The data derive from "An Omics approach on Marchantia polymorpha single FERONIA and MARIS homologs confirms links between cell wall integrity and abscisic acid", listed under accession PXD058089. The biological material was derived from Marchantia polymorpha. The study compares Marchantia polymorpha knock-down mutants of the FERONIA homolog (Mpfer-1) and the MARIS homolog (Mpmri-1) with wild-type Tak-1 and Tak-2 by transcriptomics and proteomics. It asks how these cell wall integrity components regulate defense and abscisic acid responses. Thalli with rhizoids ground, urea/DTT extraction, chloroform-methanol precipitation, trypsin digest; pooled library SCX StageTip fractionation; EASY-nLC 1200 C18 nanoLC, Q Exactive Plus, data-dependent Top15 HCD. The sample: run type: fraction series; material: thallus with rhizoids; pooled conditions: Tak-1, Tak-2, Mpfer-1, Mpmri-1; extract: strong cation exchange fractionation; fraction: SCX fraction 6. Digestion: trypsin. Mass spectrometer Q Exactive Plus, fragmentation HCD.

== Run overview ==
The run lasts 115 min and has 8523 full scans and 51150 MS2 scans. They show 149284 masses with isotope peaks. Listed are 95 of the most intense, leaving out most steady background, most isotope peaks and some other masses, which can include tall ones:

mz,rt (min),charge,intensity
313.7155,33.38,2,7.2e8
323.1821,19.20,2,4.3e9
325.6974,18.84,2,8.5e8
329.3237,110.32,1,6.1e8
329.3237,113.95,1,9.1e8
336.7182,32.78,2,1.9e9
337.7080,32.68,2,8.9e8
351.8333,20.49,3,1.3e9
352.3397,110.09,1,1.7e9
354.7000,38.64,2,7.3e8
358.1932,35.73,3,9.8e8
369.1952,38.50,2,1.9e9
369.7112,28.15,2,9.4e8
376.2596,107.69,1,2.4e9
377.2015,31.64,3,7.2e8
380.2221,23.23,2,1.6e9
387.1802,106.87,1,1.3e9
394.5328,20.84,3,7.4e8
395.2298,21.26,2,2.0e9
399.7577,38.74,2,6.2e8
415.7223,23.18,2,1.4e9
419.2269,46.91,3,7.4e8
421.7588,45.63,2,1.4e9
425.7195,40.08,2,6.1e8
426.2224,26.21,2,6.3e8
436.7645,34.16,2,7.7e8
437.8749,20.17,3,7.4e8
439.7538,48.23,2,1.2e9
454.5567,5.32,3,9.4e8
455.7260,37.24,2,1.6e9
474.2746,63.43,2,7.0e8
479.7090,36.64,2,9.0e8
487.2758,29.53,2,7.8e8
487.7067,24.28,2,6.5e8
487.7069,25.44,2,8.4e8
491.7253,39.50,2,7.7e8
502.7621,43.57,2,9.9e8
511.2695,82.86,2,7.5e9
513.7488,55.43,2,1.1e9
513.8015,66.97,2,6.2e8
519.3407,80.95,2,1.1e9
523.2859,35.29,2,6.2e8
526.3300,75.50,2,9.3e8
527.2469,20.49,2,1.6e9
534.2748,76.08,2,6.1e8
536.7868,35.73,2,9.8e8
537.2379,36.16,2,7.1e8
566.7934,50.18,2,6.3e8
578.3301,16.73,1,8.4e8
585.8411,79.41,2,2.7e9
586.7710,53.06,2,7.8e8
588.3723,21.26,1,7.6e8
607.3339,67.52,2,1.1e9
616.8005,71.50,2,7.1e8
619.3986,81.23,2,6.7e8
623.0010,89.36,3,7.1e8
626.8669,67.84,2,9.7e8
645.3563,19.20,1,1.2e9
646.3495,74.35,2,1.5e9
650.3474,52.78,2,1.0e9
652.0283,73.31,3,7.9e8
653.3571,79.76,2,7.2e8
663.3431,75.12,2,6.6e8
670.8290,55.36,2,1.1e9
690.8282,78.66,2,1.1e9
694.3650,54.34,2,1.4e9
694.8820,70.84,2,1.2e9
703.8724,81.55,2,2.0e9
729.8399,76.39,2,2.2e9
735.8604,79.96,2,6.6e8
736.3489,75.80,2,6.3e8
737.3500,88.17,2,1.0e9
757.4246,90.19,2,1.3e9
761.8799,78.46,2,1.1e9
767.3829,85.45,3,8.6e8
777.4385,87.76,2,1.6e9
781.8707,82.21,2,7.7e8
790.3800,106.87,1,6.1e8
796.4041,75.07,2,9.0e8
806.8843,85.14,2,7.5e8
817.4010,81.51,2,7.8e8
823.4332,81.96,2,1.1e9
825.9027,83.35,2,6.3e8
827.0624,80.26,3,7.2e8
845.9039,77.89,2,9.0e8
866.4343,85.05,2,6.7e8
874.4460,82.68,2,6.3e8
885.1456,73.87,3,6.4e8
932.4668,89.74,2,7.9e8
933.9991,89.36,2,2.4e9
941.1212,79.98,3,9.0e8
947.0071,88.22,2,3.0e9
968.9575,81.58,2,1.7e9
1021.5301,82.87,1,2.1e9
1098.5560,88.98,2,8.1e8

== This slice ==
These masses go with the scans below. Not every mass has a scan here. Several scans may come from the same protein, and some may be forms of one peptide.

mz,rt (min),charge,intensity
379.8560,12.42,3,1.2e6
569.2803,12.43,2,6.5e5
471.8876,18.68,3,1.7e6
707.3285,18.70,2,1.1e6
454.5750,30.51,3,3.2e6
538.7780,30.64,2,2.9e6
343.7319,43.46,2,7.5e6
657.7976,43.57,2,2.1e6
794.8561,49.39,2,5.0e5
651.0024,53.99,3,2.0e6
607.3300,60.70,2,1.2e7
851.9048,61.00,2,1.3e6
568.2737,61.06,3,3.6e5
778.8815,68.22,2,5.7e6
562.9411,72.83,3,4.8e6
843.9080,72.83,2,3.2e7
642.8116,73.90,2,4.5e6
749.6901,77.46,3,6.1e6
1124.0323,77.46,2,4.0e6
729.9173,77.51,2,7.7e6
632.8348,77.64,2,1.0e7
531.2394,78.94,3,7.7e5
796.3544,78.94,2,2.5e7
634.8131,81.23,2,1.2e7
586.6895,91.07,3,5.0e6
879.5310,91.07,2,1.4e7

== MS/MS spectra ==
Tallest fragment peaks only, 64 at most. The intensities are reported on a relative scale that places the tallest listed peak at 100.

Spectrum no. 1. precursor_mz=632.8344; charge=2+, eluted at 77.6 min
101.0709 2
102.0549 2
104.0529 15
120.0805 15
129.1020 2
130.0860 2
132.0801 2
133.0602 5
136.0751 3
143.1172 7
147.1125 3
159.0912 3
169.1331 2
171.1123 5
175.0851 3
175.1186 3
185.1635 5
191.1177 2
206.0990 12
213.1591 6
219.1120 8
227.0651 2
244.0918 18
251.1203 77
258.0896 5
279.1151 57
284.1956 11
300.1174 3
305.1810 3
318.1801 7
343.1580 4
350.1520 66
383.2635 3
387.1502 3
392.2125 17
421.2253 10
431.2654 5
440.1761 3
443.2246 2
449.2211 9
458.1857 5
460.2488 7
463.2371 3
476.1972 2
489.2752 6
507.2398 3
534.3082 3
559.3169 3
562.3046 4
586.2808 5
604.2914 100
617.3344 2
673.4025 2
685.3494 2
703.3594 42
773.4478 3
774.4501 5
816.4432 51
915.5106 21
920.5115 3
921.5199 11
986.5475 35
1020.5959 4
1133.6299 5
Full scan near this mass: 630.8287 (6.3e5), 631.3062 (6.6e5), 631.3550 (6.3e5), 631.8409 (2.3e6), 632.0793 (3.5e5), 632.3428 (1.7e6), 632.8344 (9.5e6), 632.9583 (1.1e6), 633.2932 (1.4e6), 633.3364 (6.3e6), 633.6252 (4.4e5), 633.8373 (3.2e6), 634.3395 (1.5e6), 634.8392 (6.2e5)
Proposed peptide: MFAVLVPDSSAK - confident
Fragment annotation:
147.1125,y(1)
305.1810,y(3)
392.2125,y(4)
507.2398,y(5)
604.2914,y(6)
703.3594,y(7)
816.4432,y(8)
915.5106,y(9)
986.5475,y(10)
279.1151,b(2)
350.1520,b(3)
449.2211,b(4)
562.3046,b(5)
129.1020,y(1)-H2O
130.0860,y(1)-NH3
586.2808,y(6)-H2O
685.3494,y(7)-H2O
251.1203,a(2)
421.2253,a(4)
534.3082,a(5)
143.1172,internal AV-CO
171.1123,internal AV
185.1635,internal VL-CO
191.1177,internal FA-CO
213.1591,internal VL
219.1120,internal FA
284.1956,internal AVL
300.1174,internal PDS
318.1801,internal FAV
383.2635,internal AVLV
387.1502,internal PDSS
431.2654,internal FAVL
458.1857,internal PDSSA
104.0529,immonium M
120.0805,immonium F

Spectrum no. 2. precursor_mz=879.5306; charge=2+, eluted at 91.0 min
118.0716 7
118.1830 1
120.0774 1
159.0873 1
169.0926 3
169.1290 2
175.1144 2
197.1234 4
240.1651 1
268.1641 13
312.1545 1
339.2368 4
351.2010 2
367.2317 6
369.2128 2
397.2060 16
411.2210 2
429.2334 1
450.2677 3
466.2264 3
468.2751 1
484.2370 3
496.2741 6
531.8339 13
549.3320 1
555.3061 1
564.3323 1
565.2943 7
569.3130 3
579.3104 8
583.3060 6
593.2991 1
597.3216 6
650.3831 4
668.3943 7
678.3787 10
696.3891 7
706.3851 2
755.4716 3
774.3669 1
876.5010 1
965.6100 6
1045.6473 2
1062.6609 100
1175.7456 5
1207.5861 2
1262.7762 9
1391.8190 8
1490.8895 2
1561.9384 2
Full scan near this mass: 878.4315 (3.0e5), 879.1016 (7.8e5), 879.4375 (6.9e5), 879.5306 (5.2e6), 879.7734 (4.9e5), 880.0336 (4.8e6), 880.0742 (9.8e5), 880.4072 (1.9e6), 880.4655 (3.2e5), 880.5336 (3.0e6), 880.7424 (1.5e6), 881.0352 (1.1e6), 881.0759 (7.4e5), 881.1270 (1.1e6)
Proposed peptide: VPAVESLPPLPTAVLVR - confident
Fragment annotation:
755.4716,y(7)
965.6100,y(9)
1062.6609,y(10)
531.8339,y(10)^2+
1175.7456,y(11)
1262.7762,y(12)
1391.8190,y(13)
1490.8895,y(14)
268.1641,b(3)
367.2317,b(4)
496.2741,b(5)
583.3060,b(6)
696.3891,b(7)
565.2943,b(6)-H2O
678.3787,b(7)-H2O
339.2368,a(4)
668.3943,a(7)
369.2128,internal PTAV
397.2060,internal PAVE
429.2334,internal VESL
484.2370,internal PAVES
597.3216,internal PAVESL

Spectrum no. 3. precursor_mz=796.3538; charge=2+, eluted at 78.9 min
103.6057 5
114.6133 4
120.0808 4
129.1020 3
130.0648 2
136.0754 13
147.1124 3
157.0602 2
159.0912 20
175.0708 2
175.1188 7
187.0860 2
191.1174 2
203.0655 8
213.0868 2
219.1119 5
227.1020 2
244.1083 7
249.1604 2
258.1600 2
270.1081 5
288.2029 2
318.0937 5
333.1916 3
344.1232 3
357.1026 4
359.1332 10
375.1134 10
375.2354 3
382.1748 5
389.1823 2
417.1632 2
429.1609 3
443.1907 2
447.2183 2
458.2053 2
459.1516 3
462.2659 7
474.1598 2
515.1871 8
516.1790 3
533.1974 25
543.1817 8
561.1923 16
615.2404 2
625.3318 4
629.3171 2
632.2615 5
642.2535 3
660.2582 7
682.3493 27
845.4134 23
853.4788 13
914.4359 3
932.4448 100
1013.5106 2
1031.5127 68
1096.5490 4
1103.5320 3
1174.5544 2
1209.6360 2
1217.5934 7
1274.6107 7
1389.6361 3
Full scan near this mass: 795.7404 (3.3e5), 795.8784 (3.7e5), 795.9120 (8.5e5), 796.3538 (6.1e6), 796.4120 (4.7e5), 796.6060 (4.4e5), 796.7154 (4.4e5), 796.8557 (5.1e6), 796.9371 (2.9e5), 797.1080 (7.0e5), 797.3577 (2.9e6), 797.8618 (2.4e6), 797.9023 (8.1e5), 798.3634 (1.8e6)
Proposed peptide: SDDGWVSYGYSSLR - confident
Fragment annotation:
175.1188,y(1)
288.2029,y(2)
375.2354,y(3)
462.2659,y(4)
625.3318,y(5)
682.3493,y(6)
845.4134,y(7)
932.4448,y(8)
1031.5127,y(9)
1217.5934,y(10)
1274.6107,y(11)
1389.6361,y(12)
203.0655,b(2)
318.0937,b(3)
375.1134,b(4)
561.1923,b(5)
660.2582,b(6)
914.4359,y(8)-H2O
1013.5106,y(9)-H2O
357.1026,b(4)-H2O
543.1817,b(5)-H2O
642.2535,b(6)-H2O
175.0708,a(2)
533.1974,a(5)
632.2615,a(6)
244.1083,internal GW
359.1332,internal DGW
458.2053,internal DGWV
474.1598,internal DDGW
136.0754,immonium Y
159.0912,immonium W

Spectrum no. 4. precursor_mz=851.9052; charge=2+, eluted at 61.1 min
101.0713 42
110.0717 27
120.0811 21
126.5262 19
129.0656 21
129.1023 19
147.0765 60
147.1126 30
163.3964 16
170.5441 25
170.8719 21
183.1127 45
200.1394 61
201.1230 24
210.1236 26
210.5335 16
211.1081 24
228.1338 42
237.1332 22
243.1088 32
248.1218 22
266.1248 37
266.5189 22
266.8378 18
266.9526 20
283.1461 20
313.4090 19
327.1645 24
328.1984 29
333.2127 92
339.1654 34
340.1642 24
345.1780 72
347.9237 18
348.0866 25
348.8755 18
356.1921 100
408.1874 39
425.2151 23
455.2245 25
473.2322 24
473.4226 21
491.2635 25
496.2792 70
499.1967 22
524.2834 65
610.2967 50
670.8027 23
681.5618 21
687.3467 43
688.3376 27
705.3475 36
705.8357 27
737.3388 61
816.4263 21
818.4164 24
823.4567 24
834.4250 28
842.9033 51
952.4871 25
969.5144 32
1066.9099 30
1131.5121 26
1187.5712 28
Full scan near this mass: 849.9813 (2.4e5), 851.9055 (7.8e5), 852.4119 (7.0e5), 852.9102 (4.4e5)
Proposed peptide: QVQC(cam)AM(ox)FIVHQPTQ - confident
Fragment annotation:
147.0765,y(1)
248.1218,y(2)
345.1780,y(3)
473.2322,y(4)
610.2967,y(5)
969.5144,y(8)
1187.5712,y(10)
228.1338,b(2)
356.1921,b(3)
129.0656,y(1)-H2O
327.1645,y(3)-H2O
455.2245,y(4)-H2O
952.4871,y(8)-NH3
210.1236,b(2)-H2O
211.1081,b(2)-NH3
339.1654,b(3)-NH3
499.1967,b(4)-NH3
670.8027,b(11)-H2O^2+
101.0713,a(1)
200.1394,a(2)
328.1984,a(3)
842.9033,precursor-H2O^2+
237.1332,internal VH
266.1248,internal HQ
110.0717,immonium H
120.0811,immonium F

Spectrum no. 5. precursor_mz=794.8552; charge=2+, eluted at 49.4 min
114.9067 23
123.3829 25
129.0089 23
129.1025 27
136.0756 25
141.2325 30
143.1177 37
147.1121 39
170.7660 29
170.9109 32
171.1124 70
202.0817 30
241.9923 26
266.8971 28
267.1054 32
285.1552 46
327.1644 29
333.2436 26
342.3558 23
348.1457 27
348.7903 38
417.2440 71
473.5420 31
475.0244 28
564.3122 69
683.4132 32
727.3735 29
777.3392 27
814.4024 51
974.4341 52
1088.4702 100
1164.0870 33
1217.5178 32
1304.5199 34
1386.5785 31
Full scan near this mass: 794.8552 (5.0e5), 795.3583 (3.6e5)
Proposed peptide: VANSENC(cam)SYFGNVK - confident
Fragment annotation:
147.1121,y(1)
417.2440,y(4)
564.3122,y(5)
727.3735,y(6)
814.4024,y(7)
974.4341,y(8)
1088.4702,y(9)
1217.5178,y(10)
171.1124,b(2)
285.1552,b(3)
129.1025,y(1)-H2O
143.1177,a(2)
202.0817,internal NS
136.0756,immonium Y

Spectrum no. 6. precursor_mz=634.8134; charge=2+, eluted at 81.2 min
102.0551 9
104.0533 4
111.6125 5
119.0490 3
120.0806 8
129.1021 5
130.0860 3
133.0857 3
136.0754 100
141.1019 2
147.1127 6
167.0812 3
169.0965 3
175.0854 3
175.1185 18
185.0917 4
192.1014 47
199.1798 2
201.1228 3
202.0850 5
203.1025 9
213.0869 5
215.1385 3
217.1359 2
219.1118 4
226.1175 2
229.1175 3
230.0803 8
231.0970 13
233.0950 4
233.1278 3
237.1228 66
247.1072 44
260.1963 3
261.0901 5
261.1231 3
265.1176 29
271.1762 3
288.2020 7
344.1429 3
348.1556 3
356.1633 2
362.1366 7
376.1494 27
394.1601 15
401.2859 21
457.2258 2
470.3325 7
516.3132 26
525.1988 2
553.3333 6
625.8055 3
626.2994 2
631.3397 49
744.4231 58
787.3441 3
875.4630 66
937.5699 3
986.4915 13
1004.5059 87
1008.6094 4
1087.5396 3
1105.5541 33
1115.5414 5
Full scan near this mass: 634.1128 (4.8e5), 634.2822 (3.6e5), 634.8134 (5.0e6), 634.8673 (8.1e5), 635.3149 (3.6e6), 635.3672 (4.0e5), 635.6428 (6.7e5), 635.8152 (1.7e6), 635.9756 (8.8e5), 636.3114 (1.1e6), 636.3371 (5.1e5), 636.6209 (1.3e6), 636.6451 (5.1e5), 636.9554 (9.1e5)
Proposed peptide: YTEMLDDIIR - confident
Fragment annotation:
175.1185,y(1)
288.2020,y(2)
401.2859,y(3)
516.3132,y(4)
631.3397,y(5)
744.4231,y(6)
875.4630,y(7)
1004.5059,y(8)
1105.5541,y(9)
265.1176,b(2)
394.1601,b(3)
525.1988,b(4)
271.1762,y(2)-NH3
986.4915,y(8)-H2O
1087.5396,y(9)-H2O
247.1072,b(2)-H2O
376.1494,b(3)-H2O
237.1228,a(2)
625.8055,precursor-H2O^2+
626.2994,precursor-NH3^2+
201.1228,internal LD-CO
203.1025,internal TE-CO
213.0869,internal TE-H2O
229.1175,internal LD
231.0970,internal TE
233.0950,internal EM-CO
261.0901,internal EM
344.1429,internal LDD
362.1366,internal TEM
457.2258,internal LDDI
102.0551,immonium E
104.0533,immonium M
136.0754,immonium Y

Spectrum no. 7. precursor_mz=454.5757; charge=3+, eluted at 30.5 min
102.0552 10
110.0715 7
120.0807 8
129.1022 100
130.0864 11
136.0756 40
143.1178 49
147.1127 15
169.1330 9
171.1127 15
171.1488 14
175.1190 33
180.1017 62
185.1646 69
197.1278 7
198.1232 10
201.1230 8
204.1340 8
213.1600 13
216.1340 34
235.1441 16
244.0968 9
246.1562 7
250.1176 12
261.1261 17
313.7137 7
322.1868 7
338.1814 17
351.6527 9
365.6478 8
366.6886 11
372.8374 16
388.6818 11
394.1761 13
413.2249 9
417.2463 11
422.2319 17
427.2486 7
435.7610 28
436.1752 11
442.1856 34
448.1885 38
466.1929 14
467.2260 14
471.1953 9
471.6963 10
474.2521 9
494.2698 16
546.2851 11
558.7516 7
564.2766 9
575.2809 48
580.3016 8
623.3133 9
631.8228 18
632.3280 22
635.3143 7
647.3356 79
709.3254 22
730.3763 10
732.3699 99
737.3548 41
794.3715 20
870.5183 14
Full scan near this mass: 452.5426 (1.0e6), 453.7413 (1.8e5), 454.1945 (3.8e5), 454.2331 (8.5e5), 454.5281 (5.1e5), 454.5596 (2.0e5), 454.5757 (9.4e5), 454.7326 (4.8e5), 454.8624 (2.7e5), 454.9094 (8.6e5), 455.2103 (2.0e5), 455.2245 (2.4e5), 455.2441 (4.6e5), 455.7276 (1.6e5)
Proposed peptide: VLSDSKPAGLC(cam)SK - confident
Fragment annotation:
147.1127,y(1)
394.1761,y(3)
564.2766,y(5)
635.3143,y(6)
732.3699,y(7)
366.6886,y(7)^2+
474.2521,y(9)^2+
575.2809,y(11)^2+
631.8228,y(12)^2+
213.1600,b(2)
129.1022,y(1)-H2O
130.0864,y(1)-NH3
216.1340,y(2)-H2O
623.3133,y(12)-NH3^2+
185.1646,a(2)
632.3280,y(12)^2+ iso1

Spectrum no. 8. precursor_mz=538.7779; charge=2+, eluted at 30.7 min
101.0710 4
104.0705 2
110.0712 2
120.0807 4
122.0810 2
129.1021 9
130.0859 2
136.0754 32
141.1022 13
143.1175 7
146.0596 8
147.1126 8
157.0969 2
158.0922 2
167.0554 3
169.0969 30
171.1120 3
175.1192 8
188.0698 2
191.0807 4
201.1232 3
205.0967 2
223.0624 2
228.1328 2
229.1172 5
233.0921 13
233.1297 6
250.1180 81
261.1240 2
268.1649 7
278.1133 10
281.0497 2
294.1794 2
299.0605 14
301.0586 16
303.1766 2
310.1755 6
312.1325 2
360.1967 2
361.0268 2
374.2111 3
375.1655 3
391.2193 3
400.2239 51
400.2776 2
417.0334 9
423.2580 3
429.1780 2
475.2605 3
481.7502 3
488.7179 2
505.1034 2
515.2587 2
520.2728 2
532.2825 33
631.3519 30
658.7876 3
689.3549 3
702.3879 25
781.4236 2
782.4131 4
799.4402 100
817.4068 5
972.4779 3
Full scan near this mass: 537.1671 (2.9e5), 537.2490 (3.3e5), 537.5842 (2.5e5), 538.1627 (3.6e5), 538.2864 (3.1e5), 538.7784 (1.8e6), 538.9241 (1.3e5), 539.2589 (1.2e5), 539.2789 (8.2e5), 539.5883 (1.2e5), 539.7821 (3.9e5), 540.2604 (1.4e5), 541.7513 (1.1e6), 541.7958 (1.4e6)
Proposed peptide: NYPAVGTAQR - confident
Fragment annotation:
175.1192,y(1)
303.1766,y(2)
374.2111,y(3)
475.2605,y(4)
532.2825,y(5)
631.3519,y(6)
702.3879,y(7)
799.4402,y(8)
400.2239,y(8)^2+
481.7502,y(9)^2+
278.1133,b(2)
375.1655,b(3)
158.0922,y(1)-NH3
515.2587,y(5)-NH3
781.4236,y(8)-H2O
782.4131,y(8)-NH3
391.2193,y(8)-H2O^2+
429.1780,b(4)-NH3
250.1180,a(2)
129.1021,internal VG-CO
141.1022,internal PA-CO
143.1175,internal AV-CO
157.0969,internal VG
169.0969,internal PA
171.1120,internal AV
228.1328,internal AVG
233.1297,internal YP-CO
261.1240,internal YP
268.1649,internal PAV
101.0710,immonium Q
136.0754,immonium Y

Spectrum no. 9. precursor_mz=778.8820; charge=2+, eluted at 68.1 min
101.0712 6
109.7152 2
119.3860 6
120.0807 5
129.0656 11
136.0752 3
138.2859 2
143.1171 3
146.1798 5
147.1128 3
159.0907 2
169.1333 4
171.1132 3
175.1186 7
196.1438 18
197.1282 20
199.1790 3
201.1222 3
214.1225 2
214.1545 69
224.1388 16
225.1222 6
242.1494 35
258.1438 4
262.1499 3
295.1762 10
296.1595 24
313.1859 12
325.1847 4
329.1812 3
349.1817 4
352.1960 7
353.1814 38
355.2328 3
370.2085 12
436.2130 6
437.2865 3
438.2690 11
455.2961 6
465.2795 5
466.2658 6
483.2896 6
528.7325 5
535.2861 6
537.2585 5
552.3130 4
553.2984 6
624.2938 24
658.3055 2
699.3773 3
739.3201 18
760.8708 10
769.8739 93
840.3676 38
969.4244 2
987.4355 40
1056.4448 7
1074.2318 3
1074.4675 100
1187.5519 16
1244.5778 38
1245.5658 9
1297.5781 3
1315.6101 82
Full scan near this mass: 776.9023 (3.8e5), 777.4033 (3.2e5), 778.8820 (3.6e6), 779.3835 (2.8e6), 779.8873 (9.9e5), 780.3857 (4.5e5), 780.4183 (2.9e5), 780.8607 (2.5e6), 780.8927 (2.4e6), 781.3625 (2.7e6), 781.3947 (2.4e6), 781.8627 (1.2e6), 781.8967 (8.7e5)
Proposed peptide: QIAGLSFTDSTSSSR - confident
Fragment annotation:
175.1186,y(1)
262.1499,y(2)
349.1817,y(3)
436.2130,y(4)
537.2585,y(5)
624.2938,y(6)
739.3201,y(7)
840.3676,y(8)
987.4355,y(9)
1074.4675,y(10)
1187.5519,y(11)
1244.5778,y(12)
1315.6101,y(13)
658.3055,y(13)^2+
242.1494,b(2)
313.1859,b(3)
370.2085,b(4)
483.2896,b(5)
969.4244,y(9)-H2O
528.7325,y(10)-H2O^2+
224.1388,b(2)-H2O
225.1222,b(2)-NH3
295.1762,b(3)-H2O
296.1595,b(3)-NH3
352.1960,b(4)-H2O
353.1814,b(4)-NH3
465.2795,b(5)-H2O
466.2658,b(5)-NH3
552.3130,b(6)-H2O
553.2984,b(6)-NH3
699.3773,b(7)-H2O
101.0712,a(1)
214.1545,a(2)
455.2961,a(5)
769.8739,precursor-H2O^2+
129.0656,internal AG
143.1171,internal GL-CO
171.1132,internal GL
201.1222,internal LS
258.1438,internal GLS
329.1812,internal AGLS
355.2328,internal IAGL
120.0807,immonium F

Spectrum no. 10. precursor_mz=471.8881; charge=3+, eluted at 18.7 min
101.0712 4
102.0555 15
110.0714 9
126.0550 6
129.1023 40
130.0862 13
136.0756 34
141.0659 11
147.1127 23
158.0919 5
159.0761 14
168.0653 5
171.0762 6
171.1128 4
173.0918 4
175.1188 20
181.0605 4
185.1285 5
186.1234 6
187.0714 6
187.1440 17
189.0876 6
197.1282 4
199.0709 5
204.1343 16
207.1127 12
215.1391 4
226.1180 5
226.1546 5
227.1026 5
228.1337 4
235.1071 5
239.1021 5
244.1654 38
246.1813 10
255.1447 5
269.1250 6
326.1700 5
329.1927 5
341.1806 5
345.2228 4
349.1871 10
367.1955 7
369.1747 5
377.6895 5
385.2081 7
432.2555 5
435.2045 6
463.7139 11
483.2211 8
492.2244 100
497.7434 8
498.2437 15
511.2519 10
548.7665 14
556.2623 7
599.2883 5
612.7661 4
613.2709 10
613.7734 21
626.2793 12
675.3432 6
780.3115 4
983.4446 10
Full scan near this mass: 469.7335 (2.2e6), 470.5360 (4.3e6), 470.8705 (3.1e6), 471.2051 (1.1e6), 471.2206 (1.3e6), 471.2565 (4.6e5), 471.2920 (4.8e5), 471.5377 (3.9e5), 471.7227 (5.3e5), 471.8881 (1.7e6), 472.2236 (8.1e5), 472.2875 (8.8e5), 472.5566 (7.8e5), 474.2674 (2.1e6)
Proposed peptide: ESTIGGDKDSGYGK - confident
Fragment annotation:
147.1127,y(1)
204.1343,y(2)
367.1955,y(3)
511.2519,y(5)
626.2793,y(6)
377.6895,y(7)^2+
435.2045,y(8)^2+
463.7139,y(9)^2+
983.4446,y(10)
492.2244,y(10)^2+
548.7665,y(11)^2+
599.2883,y(12)^2+
129.1023,y(1)-H2O
130.0862,y(1)-NH3
186.1234,y(2)-H2O
349.1871,y(3)-H2O
369.1747,y(7)-NH3^2+
483.2211,y(10)-H2O^2+
199.0709,b(2)-H2O
102.0555,a(1)
189.0876,a(2)
171.1128,internal IG
187.1440,internal TI-CO
197.1282,internal TI-H2O
215.1391,internal TI
228.1337,internal IGG
136.0756,immonium Y

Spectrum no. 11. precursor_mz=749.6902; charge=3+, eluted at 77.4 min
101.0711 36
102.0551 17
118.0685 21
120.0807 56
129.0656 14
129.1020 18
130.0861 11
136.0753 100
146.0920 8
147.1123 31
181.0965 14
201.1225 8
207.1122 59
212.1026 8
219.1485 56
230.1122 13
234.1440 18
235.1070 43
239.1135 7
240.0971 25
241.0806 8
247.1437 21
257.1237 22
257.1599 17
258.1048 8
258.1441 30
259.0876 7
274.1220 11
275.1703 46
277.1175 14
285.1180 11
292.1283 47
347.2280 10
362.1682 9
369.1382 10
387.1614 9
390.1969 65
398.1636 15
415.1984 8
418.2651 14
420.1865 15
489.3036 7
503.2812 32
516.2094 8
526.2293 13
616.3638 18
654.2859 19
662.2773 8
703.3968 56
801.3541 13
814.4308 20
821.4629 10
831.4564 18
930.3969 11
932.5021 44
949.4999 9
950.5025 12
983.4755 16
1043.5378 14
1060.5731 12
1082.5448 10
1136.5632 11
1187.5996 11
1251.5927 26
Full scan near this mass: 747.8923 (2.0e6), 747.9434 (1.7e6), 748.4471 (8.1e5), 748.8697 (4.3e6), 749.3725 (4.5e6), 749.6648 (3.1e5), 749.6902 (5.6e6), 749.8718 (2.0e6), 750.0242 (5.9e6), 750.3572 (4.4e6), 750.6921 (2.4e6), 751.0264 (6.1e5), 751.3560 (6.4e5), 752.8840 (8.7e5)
Proposed peptide: AYYQQFEEQQTQSLIDQK - confident
Fragment annotation:
147.1123,y(1)
275.1703,y(2)
390.1969,y(3)
503.2812,y(4)
616.3638,y(5)
703.3968,y(6)
831.4564,y(7)
932.5021,y(8)
235.1070,b(2)
526.2293,b(4)
654.2859,b(5)
801.3541,b(6)
930.3969,b(7)
129.1020,y(1)-H2O
130.0861,y(1)-NH3
257.1599,y(2)-H2O
258.1441,y(2)-NH3
814.4308,y(7)-NH3
1043.5378,y(9)-NH3
207.1122,a(2)
201.1225,internal SL
212.1026,internal QT-H2O
230.1122,internal QT
257.1237,internal QQ
277.1175,internal FE
292.1283,internal YQ
420.1865,internal YQQ
101.0711,immonium Q
102.0551,immonium E
120.0807,immonium F
136.0753,immonium Y

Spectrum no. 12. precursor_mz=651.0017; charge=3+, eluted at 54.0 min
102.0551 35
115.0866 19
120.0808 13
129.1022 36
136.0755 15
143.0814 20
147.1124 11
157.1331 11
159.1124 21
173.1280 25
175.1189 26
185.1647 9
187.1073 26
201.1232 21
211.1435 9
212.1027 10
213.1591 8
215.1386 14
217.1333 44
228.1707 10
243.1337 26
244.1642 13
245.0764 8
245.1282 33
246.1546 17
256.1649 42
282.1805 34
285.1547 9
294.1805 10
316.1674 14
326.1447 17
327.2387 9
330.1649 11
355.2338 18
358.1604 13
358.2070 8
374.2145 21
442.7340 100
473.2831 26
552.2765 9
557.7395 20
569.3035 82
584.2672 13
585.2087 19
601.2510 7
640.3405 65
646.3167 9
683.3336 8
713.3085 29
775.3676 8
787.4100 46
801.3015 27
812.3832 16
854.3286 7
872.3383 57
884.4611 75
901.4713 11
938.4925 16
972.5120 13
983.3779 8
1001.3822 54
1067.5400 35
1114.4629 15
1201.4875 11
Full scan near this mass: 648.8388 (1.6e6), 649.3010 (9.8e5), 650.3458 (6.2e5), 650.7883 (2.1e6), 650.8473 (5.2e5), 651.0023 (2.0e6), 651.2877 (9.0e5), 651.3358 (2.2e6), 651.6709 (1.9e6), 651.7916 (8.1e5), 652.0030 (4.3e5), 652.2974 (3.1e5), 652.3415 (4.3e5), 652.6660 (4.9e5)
Proposed peptide: AAIVKPNDEEPFAPNNPK - confident
Fragment annotation:
147.1124,y(1)
244.1642,y(2)
358.2070,y(3)
569.3035,y(5)
285.1547,y(5)^2+
640.3405,y(6)
787.4100,y(7)
884.4611,y(8)
442.7340,y(8)^2+
143.0814,b(2)
256.1649,b(3)
355.2338,b(4)
938.4925,b(9)
1067.5400,b(10)
129.1022,y(1)-H2O
552.2765,y(5)-NH3
282.1805,b(6)-NH3^2+
683.3336,b(13)-NH3^2+
115.0866,a(2)
228.1707,a(3)
327.2387,a(4)
185.1647,internal IV-CO
212.1027,internal PN
213.1591,internal IV
217.1333,internal PF-CO
245.0764,internal DE
245.1282,internal PF
316.1674,internal PFA
326.1447,internal PNN
102.0551,immonium E
120.0808,immonium F

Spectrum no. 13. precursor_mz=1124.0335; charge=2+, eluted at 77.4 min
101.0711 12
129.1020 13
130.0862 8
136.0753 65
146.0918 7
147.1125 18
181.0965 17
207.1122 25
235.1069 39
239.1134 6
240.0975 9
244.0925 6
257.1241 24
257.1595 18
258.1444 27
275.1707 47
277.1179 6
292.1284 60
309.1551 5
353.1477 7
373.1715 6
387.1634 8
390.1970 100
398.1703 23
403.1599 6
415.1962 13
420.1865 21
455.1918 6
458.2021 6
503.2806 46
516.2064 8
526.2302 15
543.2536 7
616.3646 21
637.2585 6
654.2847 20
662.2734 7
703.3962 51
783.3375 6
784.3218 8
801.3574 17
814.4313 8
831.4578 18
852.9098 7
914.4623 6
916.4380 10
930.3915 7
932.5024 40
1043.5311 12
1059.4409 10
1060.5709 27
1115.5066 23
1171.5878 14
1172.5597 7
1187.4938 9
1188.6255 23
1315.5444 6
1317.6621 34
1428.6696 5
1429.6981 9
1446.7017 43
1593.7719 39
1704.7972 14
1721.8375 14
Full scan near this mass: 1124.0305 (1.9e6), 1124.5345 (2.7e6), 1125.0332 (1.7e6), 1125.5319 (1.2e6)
Same neutral mass as scan 11, in a different charge state and at about the same time. Shared peaks include scan 11's y(1), y(2), y(3), y(4), y(5), y(6), y(7) and y(8).
Proposed peptide: AYYQQFEEQQTQSLIDQK - confident
Fragment annotation:
147.1125,y(1)
275.1707,y(2)
390.1970,y(3)
503.2806,y(4)
616.3646,y(5)
703.3962,y(6)
831.4578,y(7)
932.5024,y(8)
1060.5709,y(9)
1188.6255,y(10)
1317.6621,y(11)
1446.7017,y(12)
1593.7719,y(13)
1721.8375,y(14)
235.1069,b(2)
398.1703,b(3)
526.2302,b(4)
654.2847,b(5)
801.3574,b(6)
930.3915,b(7)
1059.4409,b(8)
1187.4938,b(9)
1315.5444,b(10)
129.1020,y(1)-H2O
130.0862,y(1)-NH3
257.1595,y(2)-H2O
258.1444,y(2)-NH3
373.1715,y(3)-NH3
814.4313,y(7)-NH3
1043.5311,y(9)-NH3
1171.5878,y(10)-NH3
1704.7972,y(14)-NH3
852.9098,y(14)-NH3^2+
916.4380,y(15)-H2O^2+
637.2585,b(5)-NH3
783.3375,b(6)-H2O
784.3218,b(6)-NH3
207.1122,a(2)
1115.5066,precursor-NH3^2+
244.0925,internal DQ
257.1241,internal QQ
277.1179,internal FE
292.1284,internal YQ
420.1865,internal YQQ
455.1918,internal YYQ
101.0711,immonium Q
136.0753,immonium Y

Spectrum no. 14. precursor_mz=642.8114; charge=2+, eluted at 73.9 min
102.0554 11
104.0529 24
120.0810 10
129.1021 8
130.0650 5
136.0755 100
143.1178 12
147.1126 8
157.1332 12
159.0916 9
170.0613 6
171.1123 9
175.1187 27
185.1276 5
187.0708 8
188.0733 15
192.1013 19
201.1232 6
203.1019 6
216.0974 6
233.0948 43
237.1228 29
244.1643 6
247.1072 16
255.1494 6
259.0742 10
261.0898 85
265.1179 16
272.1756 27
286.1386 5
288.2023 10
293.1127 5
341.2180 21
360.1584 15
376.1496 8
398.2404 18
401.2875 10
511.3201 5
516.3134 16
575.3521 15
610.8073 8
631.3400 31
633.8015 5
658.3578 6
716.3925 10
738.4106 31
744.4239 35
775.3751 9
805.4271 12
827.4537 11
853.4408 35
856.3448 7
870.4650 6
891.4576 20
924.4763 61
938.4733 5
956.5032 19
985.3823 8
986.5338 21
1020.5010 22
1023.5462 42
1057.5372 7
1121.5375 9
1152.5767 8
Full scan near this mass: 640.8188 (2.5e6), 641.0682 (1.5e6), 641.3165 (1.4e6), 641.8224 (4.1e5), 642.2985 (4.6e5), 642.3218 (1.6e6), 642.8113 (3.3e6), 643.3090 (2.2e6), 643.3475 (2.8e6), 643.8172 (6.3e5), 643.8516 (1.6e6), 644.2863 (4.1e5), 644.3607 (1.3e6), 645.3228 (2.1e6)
Compared with scan 6, the neutral mass is about 16.00 Da heavier. Shared peaks include scan 6's b(2), y(1), y(2), y(3), y(4), y(5) and y(6). Moved by the same mass: scan 6's y(7) to 891.4576, y(8) to 1020.5010.
Proposed peptide: YTEM(ox)LDDIIR - confident
Fragment annotation:
175.1187,y(1)
288.2023,y(2)
401.2875,y(3)
516.3134,y(4)
631.3400,y(5)
744.4239,y(6)
891.4576,y(7)
1020.5010,y(8)
265.1179,b(2)
956.5032,y(8)-CH4SO
247.1072,b(2)-H2O
376.1496,b(3)-H2O
237.1228,a(2)
610.8073,precursor-CH4SO^2+
633.8015,precursor-H2O^2+
102.0554,immonium E
104.0529,immonium M
136.0755,immonium Y

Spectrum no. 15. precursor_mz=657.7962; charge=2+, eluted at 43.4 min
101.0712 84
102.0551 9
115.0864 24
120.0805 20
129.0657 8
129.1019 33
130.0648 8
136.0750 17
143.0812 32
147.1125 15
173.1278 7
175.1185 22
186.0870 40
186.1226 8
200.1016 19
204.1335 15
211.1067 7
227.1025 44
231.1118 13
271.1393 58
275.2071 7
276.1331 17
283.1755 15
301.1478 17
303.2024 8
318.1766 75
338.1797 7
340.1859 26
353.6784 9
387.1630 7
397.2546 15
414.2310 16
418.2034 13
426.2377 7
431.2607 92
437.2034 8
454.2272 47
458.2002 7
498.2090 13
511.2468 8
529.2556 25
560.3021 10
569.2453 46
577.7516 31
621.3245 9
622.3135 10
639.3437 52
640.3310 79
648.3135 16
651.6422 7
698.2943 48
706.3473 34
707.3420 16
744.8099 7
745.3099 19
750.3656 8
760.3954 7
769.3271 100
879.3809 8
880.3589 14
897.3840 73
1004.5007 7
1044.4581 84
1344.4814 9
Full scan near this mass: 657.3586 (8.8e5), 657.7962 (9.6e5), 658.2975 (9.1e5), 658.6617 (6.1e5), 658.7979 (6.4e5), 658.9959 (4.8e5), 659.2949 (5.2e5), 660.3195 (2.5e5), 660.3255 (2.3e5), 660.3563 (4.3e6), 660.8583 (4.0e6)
Proposed peptide: AAQFQAEAC(cam)YR - confident
Fragment annotation:
175.1185,y(1)
338.1797,y(2)
498.2090,y(3)
569.2453,y(4)
698.2943,y(5)
769.3271,y(6)
897.3840,y(7)
1044.4581,y(8)
143.0812,b(2)
271.1393,b(3)
418.2034,b(4)
879.3809,y(7)-H2O
880.3589,y(7)-NH3
577.7516,y(9)-H2O^2+
115.0864,a(2)
101.0712,immonium Q
102.0551,immonium E
120.0805,immonium F
136.0750,immonium Y

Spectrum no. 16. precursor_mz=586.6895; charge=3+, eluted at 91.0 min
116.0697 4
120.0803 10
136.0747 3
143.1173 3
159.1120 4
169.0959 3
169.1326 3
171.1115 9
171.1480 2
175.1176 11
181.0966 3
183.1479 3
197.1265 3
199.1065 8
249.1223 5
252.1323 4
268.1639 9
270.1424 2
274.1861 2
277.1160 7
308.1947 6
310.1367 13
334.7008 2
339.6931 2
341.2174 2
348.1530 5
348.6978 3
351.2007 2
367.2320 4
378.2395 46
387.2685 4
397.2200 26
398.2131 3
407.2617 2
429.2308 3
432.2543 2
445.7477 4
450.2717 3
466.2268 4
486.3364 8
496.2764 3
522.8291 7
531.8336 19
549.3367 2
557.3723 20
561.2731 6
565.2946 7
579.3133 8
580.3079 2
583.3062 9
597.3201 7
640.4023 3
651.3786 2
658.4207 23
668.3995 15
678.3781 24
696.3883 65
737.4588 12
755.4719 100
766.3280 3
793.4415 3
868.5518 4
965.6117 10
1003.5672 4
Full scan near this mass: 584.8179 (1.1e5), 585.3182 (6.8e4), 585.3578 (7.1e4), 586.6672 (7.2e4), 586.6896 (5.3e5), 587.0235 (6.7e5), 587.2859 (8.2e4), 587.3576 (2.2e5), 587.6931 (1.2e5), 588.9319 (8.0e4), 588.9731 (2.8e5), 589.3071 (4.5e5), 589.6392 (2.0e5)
Same neutral mass as scan 2, in a different charge state and at about the same time. Recurring here: scan 2's b(3), b(4), b(5), b(6), b(7), y(7), y(9) and y(10)^2+.
Proposed peptide: VPAVESLPPLPTAVLVR - confident
Fragment annotation:
175.1176,y(1)
274.1861,y(2)
387.2685,y(3)
486.3364,y(4)
557.3723,y(5)
658.4207,y(6)
755.4719,y(7)
378.2395,y(7)^2+
868.5518,y(8)
965.6117,y(9)
531.8336,y(10)^2+
197.1265,b(2)
268.1639,b(3)
367.2320,b(4)
496.2764,b(5)
583.3062,b(6)
696.3883,b(7)
793.4415,b(8)
1003.5672,b(10)
737.4588,y(7)-H2O
522.8291,y(10)-H2O^2+
565.2946,b(6)-H2O
678.3781,b(7)-H2O
169.1326,a(2)
143.1173,internal AV-CO
169.0959,internal PA
171.1115,internal AV
181.0966,internal PT-H2O
199.1065,internal PT
252.1323,internal PTA-H2O
270.1424,internal PTA
308.1947,internal LPP
429.2308,internal VESL
597.3201,internal PAVESL

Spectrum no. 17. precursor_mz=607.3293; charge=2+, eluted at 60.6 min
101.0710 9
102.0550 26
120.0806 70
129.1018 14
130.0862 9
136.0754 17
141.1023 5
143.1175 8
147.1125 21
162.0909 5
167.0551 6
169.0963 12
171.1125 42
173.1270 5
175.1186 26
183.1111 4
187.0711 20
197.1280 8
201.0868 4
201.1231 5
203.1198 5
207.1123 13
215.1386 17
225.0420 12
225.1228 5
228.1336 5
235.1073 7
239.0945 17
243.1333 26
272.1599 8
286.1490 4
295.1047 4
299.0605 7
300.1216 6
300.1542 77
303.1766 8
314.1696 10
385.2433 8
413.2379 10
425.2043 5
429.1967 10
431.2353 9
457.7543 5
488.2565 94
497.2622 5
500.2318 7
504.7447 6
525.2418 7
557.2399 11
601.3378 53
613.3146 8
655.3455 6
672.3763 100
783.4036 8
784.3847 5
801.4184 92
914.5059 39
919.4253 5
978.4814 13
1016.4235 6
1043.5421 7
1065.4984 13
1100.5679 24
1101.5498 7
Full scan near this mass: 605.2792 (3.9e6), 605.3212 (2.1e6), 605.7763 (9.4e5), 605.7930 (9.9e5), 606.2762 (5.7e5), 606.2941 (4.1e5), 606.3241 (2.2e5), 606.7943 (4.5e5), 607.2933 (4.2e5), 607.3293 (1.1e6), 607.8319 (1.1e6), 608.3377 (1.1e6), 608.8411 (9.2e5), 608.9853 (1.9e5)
Proposed peptide: LGELEALGQQR - confident
Fragment annotation:
175.1186,y(1)
303.1766,y(2)
431.2353,y(3)
488.2565,y(4)
601.3378,y(5)
672.3763,y(6)
801.4184,y(7)
914.5059,y(8)
457.7543,y(8)^2+
1043.5421,y(9)
1100.5679,y(10)
171.1125,b(2)
300.1542,b(3)
413.2379,b(4)
613.3146,b(6)
286.1490,y(2)-NH3
655.3455,y(6)-NH3
783.4036,y(7)-H2O
784.3847,y(7)-NH3
143.1175,a(2)
272.1599,a(3)
385.2433,a(4)
187.0711,internal GE
201.0868,internal EA
215.1386,internal EL-CO
225.1228,internal EL-H2O
243.1333,internal EL
314.1696,internal LEA
429.1967,internal GELE
101.0710,immonium Q
102.0550,immonium E

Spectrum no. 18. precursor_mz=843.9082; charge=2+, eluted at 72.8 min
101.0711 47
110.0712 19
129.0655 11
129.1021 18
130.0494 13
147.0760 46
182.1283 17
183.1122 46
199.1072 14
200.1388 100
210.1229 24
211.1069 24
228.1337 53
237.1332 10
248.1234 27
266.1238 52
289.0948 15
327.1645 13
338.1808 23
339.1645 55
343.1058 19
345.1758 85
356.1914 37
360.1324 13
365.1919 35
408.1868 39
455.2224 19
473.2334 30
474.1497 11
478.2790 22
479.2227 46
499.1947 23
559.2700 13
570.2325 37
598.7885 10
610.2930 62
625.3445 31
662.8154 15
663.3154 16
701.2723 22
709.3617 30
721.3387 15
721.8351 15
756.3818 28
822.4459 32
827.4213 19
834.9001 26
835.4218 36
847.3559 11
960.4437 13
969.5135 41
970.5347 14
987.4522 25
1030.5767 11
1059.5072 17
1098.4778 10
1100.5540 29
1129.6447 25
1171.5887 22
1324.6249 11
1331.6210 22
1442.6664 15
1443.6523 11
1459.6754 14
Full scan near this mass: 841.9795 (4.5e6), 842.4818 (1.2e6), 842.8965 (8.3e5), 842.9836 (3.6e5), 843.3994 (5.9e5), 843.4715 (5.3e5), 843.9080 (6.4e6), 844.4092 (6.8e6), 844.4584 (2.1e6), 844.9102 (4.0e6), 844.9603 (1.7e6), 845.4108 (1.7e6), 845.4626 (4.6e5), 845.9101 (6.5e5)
Relative to scan 4, this peptide measures about 15.99 Da lighter. The peaks in common include that scan's b(2), b(3), y(1), y(2), y(3), y(4), y(5) and y(8). Shifted by that mass: scan 4's y(10) to 1171.5887.
Proposed peptide: QVQC(cam)AMFIVHQPTQ - confident
Fragment annotation:
147.0760,y(1)
248.1234,y(2)
345.1758,y(3)
473.2334,y(4)
610.2930,y(5)
709.3617,y(6)
822.4459,y(7)
969.5135,y(8)
1100.5540,y(9)
1171.5887,y(10)
1331.6210,y(11)
1459.6754,y(12)
228.1337,b(2)
356.1914,b(3)
129.0655,y(1)-H2O
130.0494,y(1)-NH3
327.1645,y(3)-H2O
455.2224,y(4)-H2O
721.3387,y(12)-H2O^2+
721.8351,y(12)-NH3^2+
210.1229,b(2)-H2O
211.1069,b(2)-NH3
338.1808,b(3)-H2O
339.1645,b(3)-NH3
499.1947,b(4)-NH3
570.2325,b(5)-NH3
701.2723,b(6)-NH3
847.3559,b(7)-H2O
960.4437,b(8)-H2O
1059.5072,b(9)-H2O
598.7885,b(10)-H2O^2+
1324.6249,b(11)-H2O
662.8154,b(11)-H2O^2+
101.0711,a(1)
200.1388,a(2)
834.9001,precursor-H2O^2+
199.1072,internal PT
237.1332,internal VH
266.1238,internal HQ
289.0948,internal QC(cam)
360.1324,internal QC(cam)A
365.1919,internal VHQ
478.2790,internal IVHQ
110.0712,immonium H
663.3154,b(11)-H2O^2+ iso1

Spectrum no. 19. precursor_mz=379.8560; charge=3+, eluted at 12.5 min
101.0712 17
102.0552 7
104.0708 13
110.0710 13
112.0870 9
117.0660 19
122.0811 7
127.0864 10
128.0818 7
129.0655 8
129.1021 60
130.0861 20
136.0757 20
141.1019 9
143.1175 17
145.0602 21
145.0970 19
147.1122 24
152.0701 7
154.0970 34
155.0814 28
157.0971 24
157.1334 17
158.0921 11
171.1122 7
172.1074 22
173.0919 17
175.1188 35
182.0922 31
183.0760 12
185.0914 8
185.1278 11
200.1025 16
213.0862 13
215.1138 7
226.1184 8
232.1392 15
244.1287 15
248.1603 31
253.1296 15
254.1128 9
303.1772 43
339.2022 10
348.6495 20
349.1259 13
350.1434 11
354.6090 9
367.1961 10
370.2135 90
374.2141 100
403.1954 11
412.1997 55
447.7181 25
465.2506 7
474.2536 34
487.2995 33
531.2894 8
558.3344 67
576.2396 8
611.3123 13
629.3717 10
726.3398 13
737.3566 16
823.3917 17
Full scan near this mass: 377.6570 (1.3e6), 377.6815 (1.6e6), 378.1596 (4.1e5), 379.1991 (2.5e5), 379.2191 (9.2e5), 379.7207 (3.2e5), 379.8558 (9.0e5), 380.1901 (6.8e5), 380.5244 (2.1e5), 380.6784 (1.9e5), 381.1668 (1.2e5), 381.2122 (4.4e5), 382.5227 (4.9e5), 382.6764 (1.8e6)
Proposed peptide: SGVAPDHPETK - confident
Fragment annotation:
147.1122,y(1)
248.1603,y(2)
474.2536,y(4)
611.3123,y(5)
726.3398,y(6)
823.3917,y(7)
412.1997,y(7)^2+
447.7181,y(8)^2+
145.0602,b(2)
244.1287,b(3)
129.1021,y(1)-H2O
130.0861,y(1)-NH3
403.1954,y(7)-H2O^2+
226.1184,b(3)-H2O
117.0660,a(2)
350.1434,internal PDH
576.2396,internal PDHPE
102.0552,immonium E
110.0710,immonium H
Likely interfering peptide: QAALAAGR, charge 2, m/z 379.22; its peaks: y(1) 175.1188, b(2) 200.1025, y(2) 232.1392, y(3) 303.1772, y(4) 374.2141, y(5) 487.2995, y(6) 558.3344, y(7) 629.3717

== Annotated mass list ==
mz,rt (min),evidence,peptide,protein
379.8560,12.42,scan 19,SGVAPDHPETK,"NADPH:adrenodoxin oxidoreductase, mitochondrial (A0A176WF58)"
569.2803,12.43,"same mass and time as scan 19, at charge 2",SGVAPDHPETK,"NADPH:adrenodoxin oxidoreductase, mitochondrial (A0A176WF58)"
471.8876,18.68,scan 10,ESTIGGDKDSGYGK,protein-serine/threonine phosphatase (A0AAF6B506)
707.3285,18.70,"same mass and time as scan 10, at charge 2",ESTIGGDKDSGYGK,protein-serine/threonine phosphatase (A0AAF6B506)
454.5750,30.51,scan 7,VLSDSKPAGLC(cam)SK,BRO1 domain-containing protein (A0AAF6B155)
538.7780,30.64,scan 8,NYPAVGTAQR,BRO1 domain-containing protein (A0AAF6B155)
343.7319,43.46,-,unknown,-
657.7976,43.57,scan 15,AAQFQAEAC(cam)YR,BRO1 domain-containing protein (A0AAF6B155)
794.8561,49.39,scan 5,VANSENC(cam)SYFGNVK,"NADPH:adrenodoxin oxidoreductase, mitochondrial (A0A176WF58)"
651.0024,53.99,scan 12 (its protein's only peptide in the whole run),AAIVKPNDEEPFAPNNPK,1-phosphatidylinositol 4-kinase (A0A176W4S3) (rests on one peptide)
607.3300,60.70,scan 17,LGELEALGQQR,BRO1 domain-containing protein (A0AAF6B155)
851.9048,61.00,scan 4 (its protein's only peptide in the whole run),QVQC(cam)AM(ox)FIVHQPTQ,MpRBCS (rests on one peptide)
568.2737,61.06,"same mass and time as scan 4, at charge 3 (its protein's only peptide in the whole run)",QVQC(cam)AM(ox)FIVHQPTQ,MpRBCS (rests on one peptide)
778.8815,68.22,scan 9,QIAGLSFTDSTSSSR,BRO1 domain-containing protein (A0AAF6B155)
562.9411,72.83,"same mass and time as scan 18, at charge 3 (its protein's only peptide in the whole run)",QVQC(cam)AMFIVHQPTQ,MpRBCS (rests on one peptide)
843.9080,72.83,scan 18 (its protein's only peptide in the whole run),QVQC(cam)AMFIVHQPTQ,MpRBCS (rests on one peptide)
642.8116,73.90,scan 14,YTEM(ox)LDDIIR,BRO1 domain-containing protein (A0AAF6B155)
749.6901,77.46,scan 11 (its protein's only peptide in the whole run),AYYQQFEEQQTQSLIDQK,Uncharacterized protein (A0A176WRK4) (rests on one peptide)
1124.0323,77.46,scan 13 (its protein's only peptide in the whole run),AYYQQFEEQQTQSLIDQK,Uncharacterized protein (A0A176WRK4) (rests on one peptide)
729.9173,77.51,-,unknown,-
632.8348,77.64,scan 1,MFAVLVPDSSAK,BRO1 domain-containing protein (A0AAF6B155)
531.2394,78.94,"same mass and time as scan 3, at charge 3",SDDGWVSYGYSSLR,protein-serine/threonine phosphatase (A0AAF6B506)
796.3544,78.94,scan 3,SDDGWVSYGYSSLR,protein-serine/threonine phosphatase (A0AAF6B506)
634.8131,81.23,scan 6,YTEMLDDIIR,BRO1 domain-containing protein (A0AAF6B155)
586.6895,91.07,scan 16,VPAVESLPPLPTAVLVR,BRO1 domain-containing protein (A0AAF6B155)
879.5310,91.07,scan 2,VPAVESLPPLPTAVLVR,BRO1 domain-containing protein (A0AAF6B155)

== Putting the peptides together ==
- Scans 1, 2, 6, 7, 8, 9, 14, 15, 16 and 17: 8 peptides of BRO1 domain-containing protein (Mp_3g15580, A0AAF6B155). These scans cover residues 204-216, 253-263, 332-348, 363-374, 379-388, 567-577 and 719-743 of its 894 residues.
- Scans 3 and 10: 2 peptides of protein-serine/threonine phosphatase (Mp_4g00910, A0AAF6B506). These scans cover residues 13-40 of its 287 residues.
- Scans 5 and 19: 2 peptides of NADPH:adrenodoxin oxidoreductase, mitochondrial (AXG93_3415s1040, A0A176WF58). These scans cover residues 73-83 and 92-105 of its 515 residues.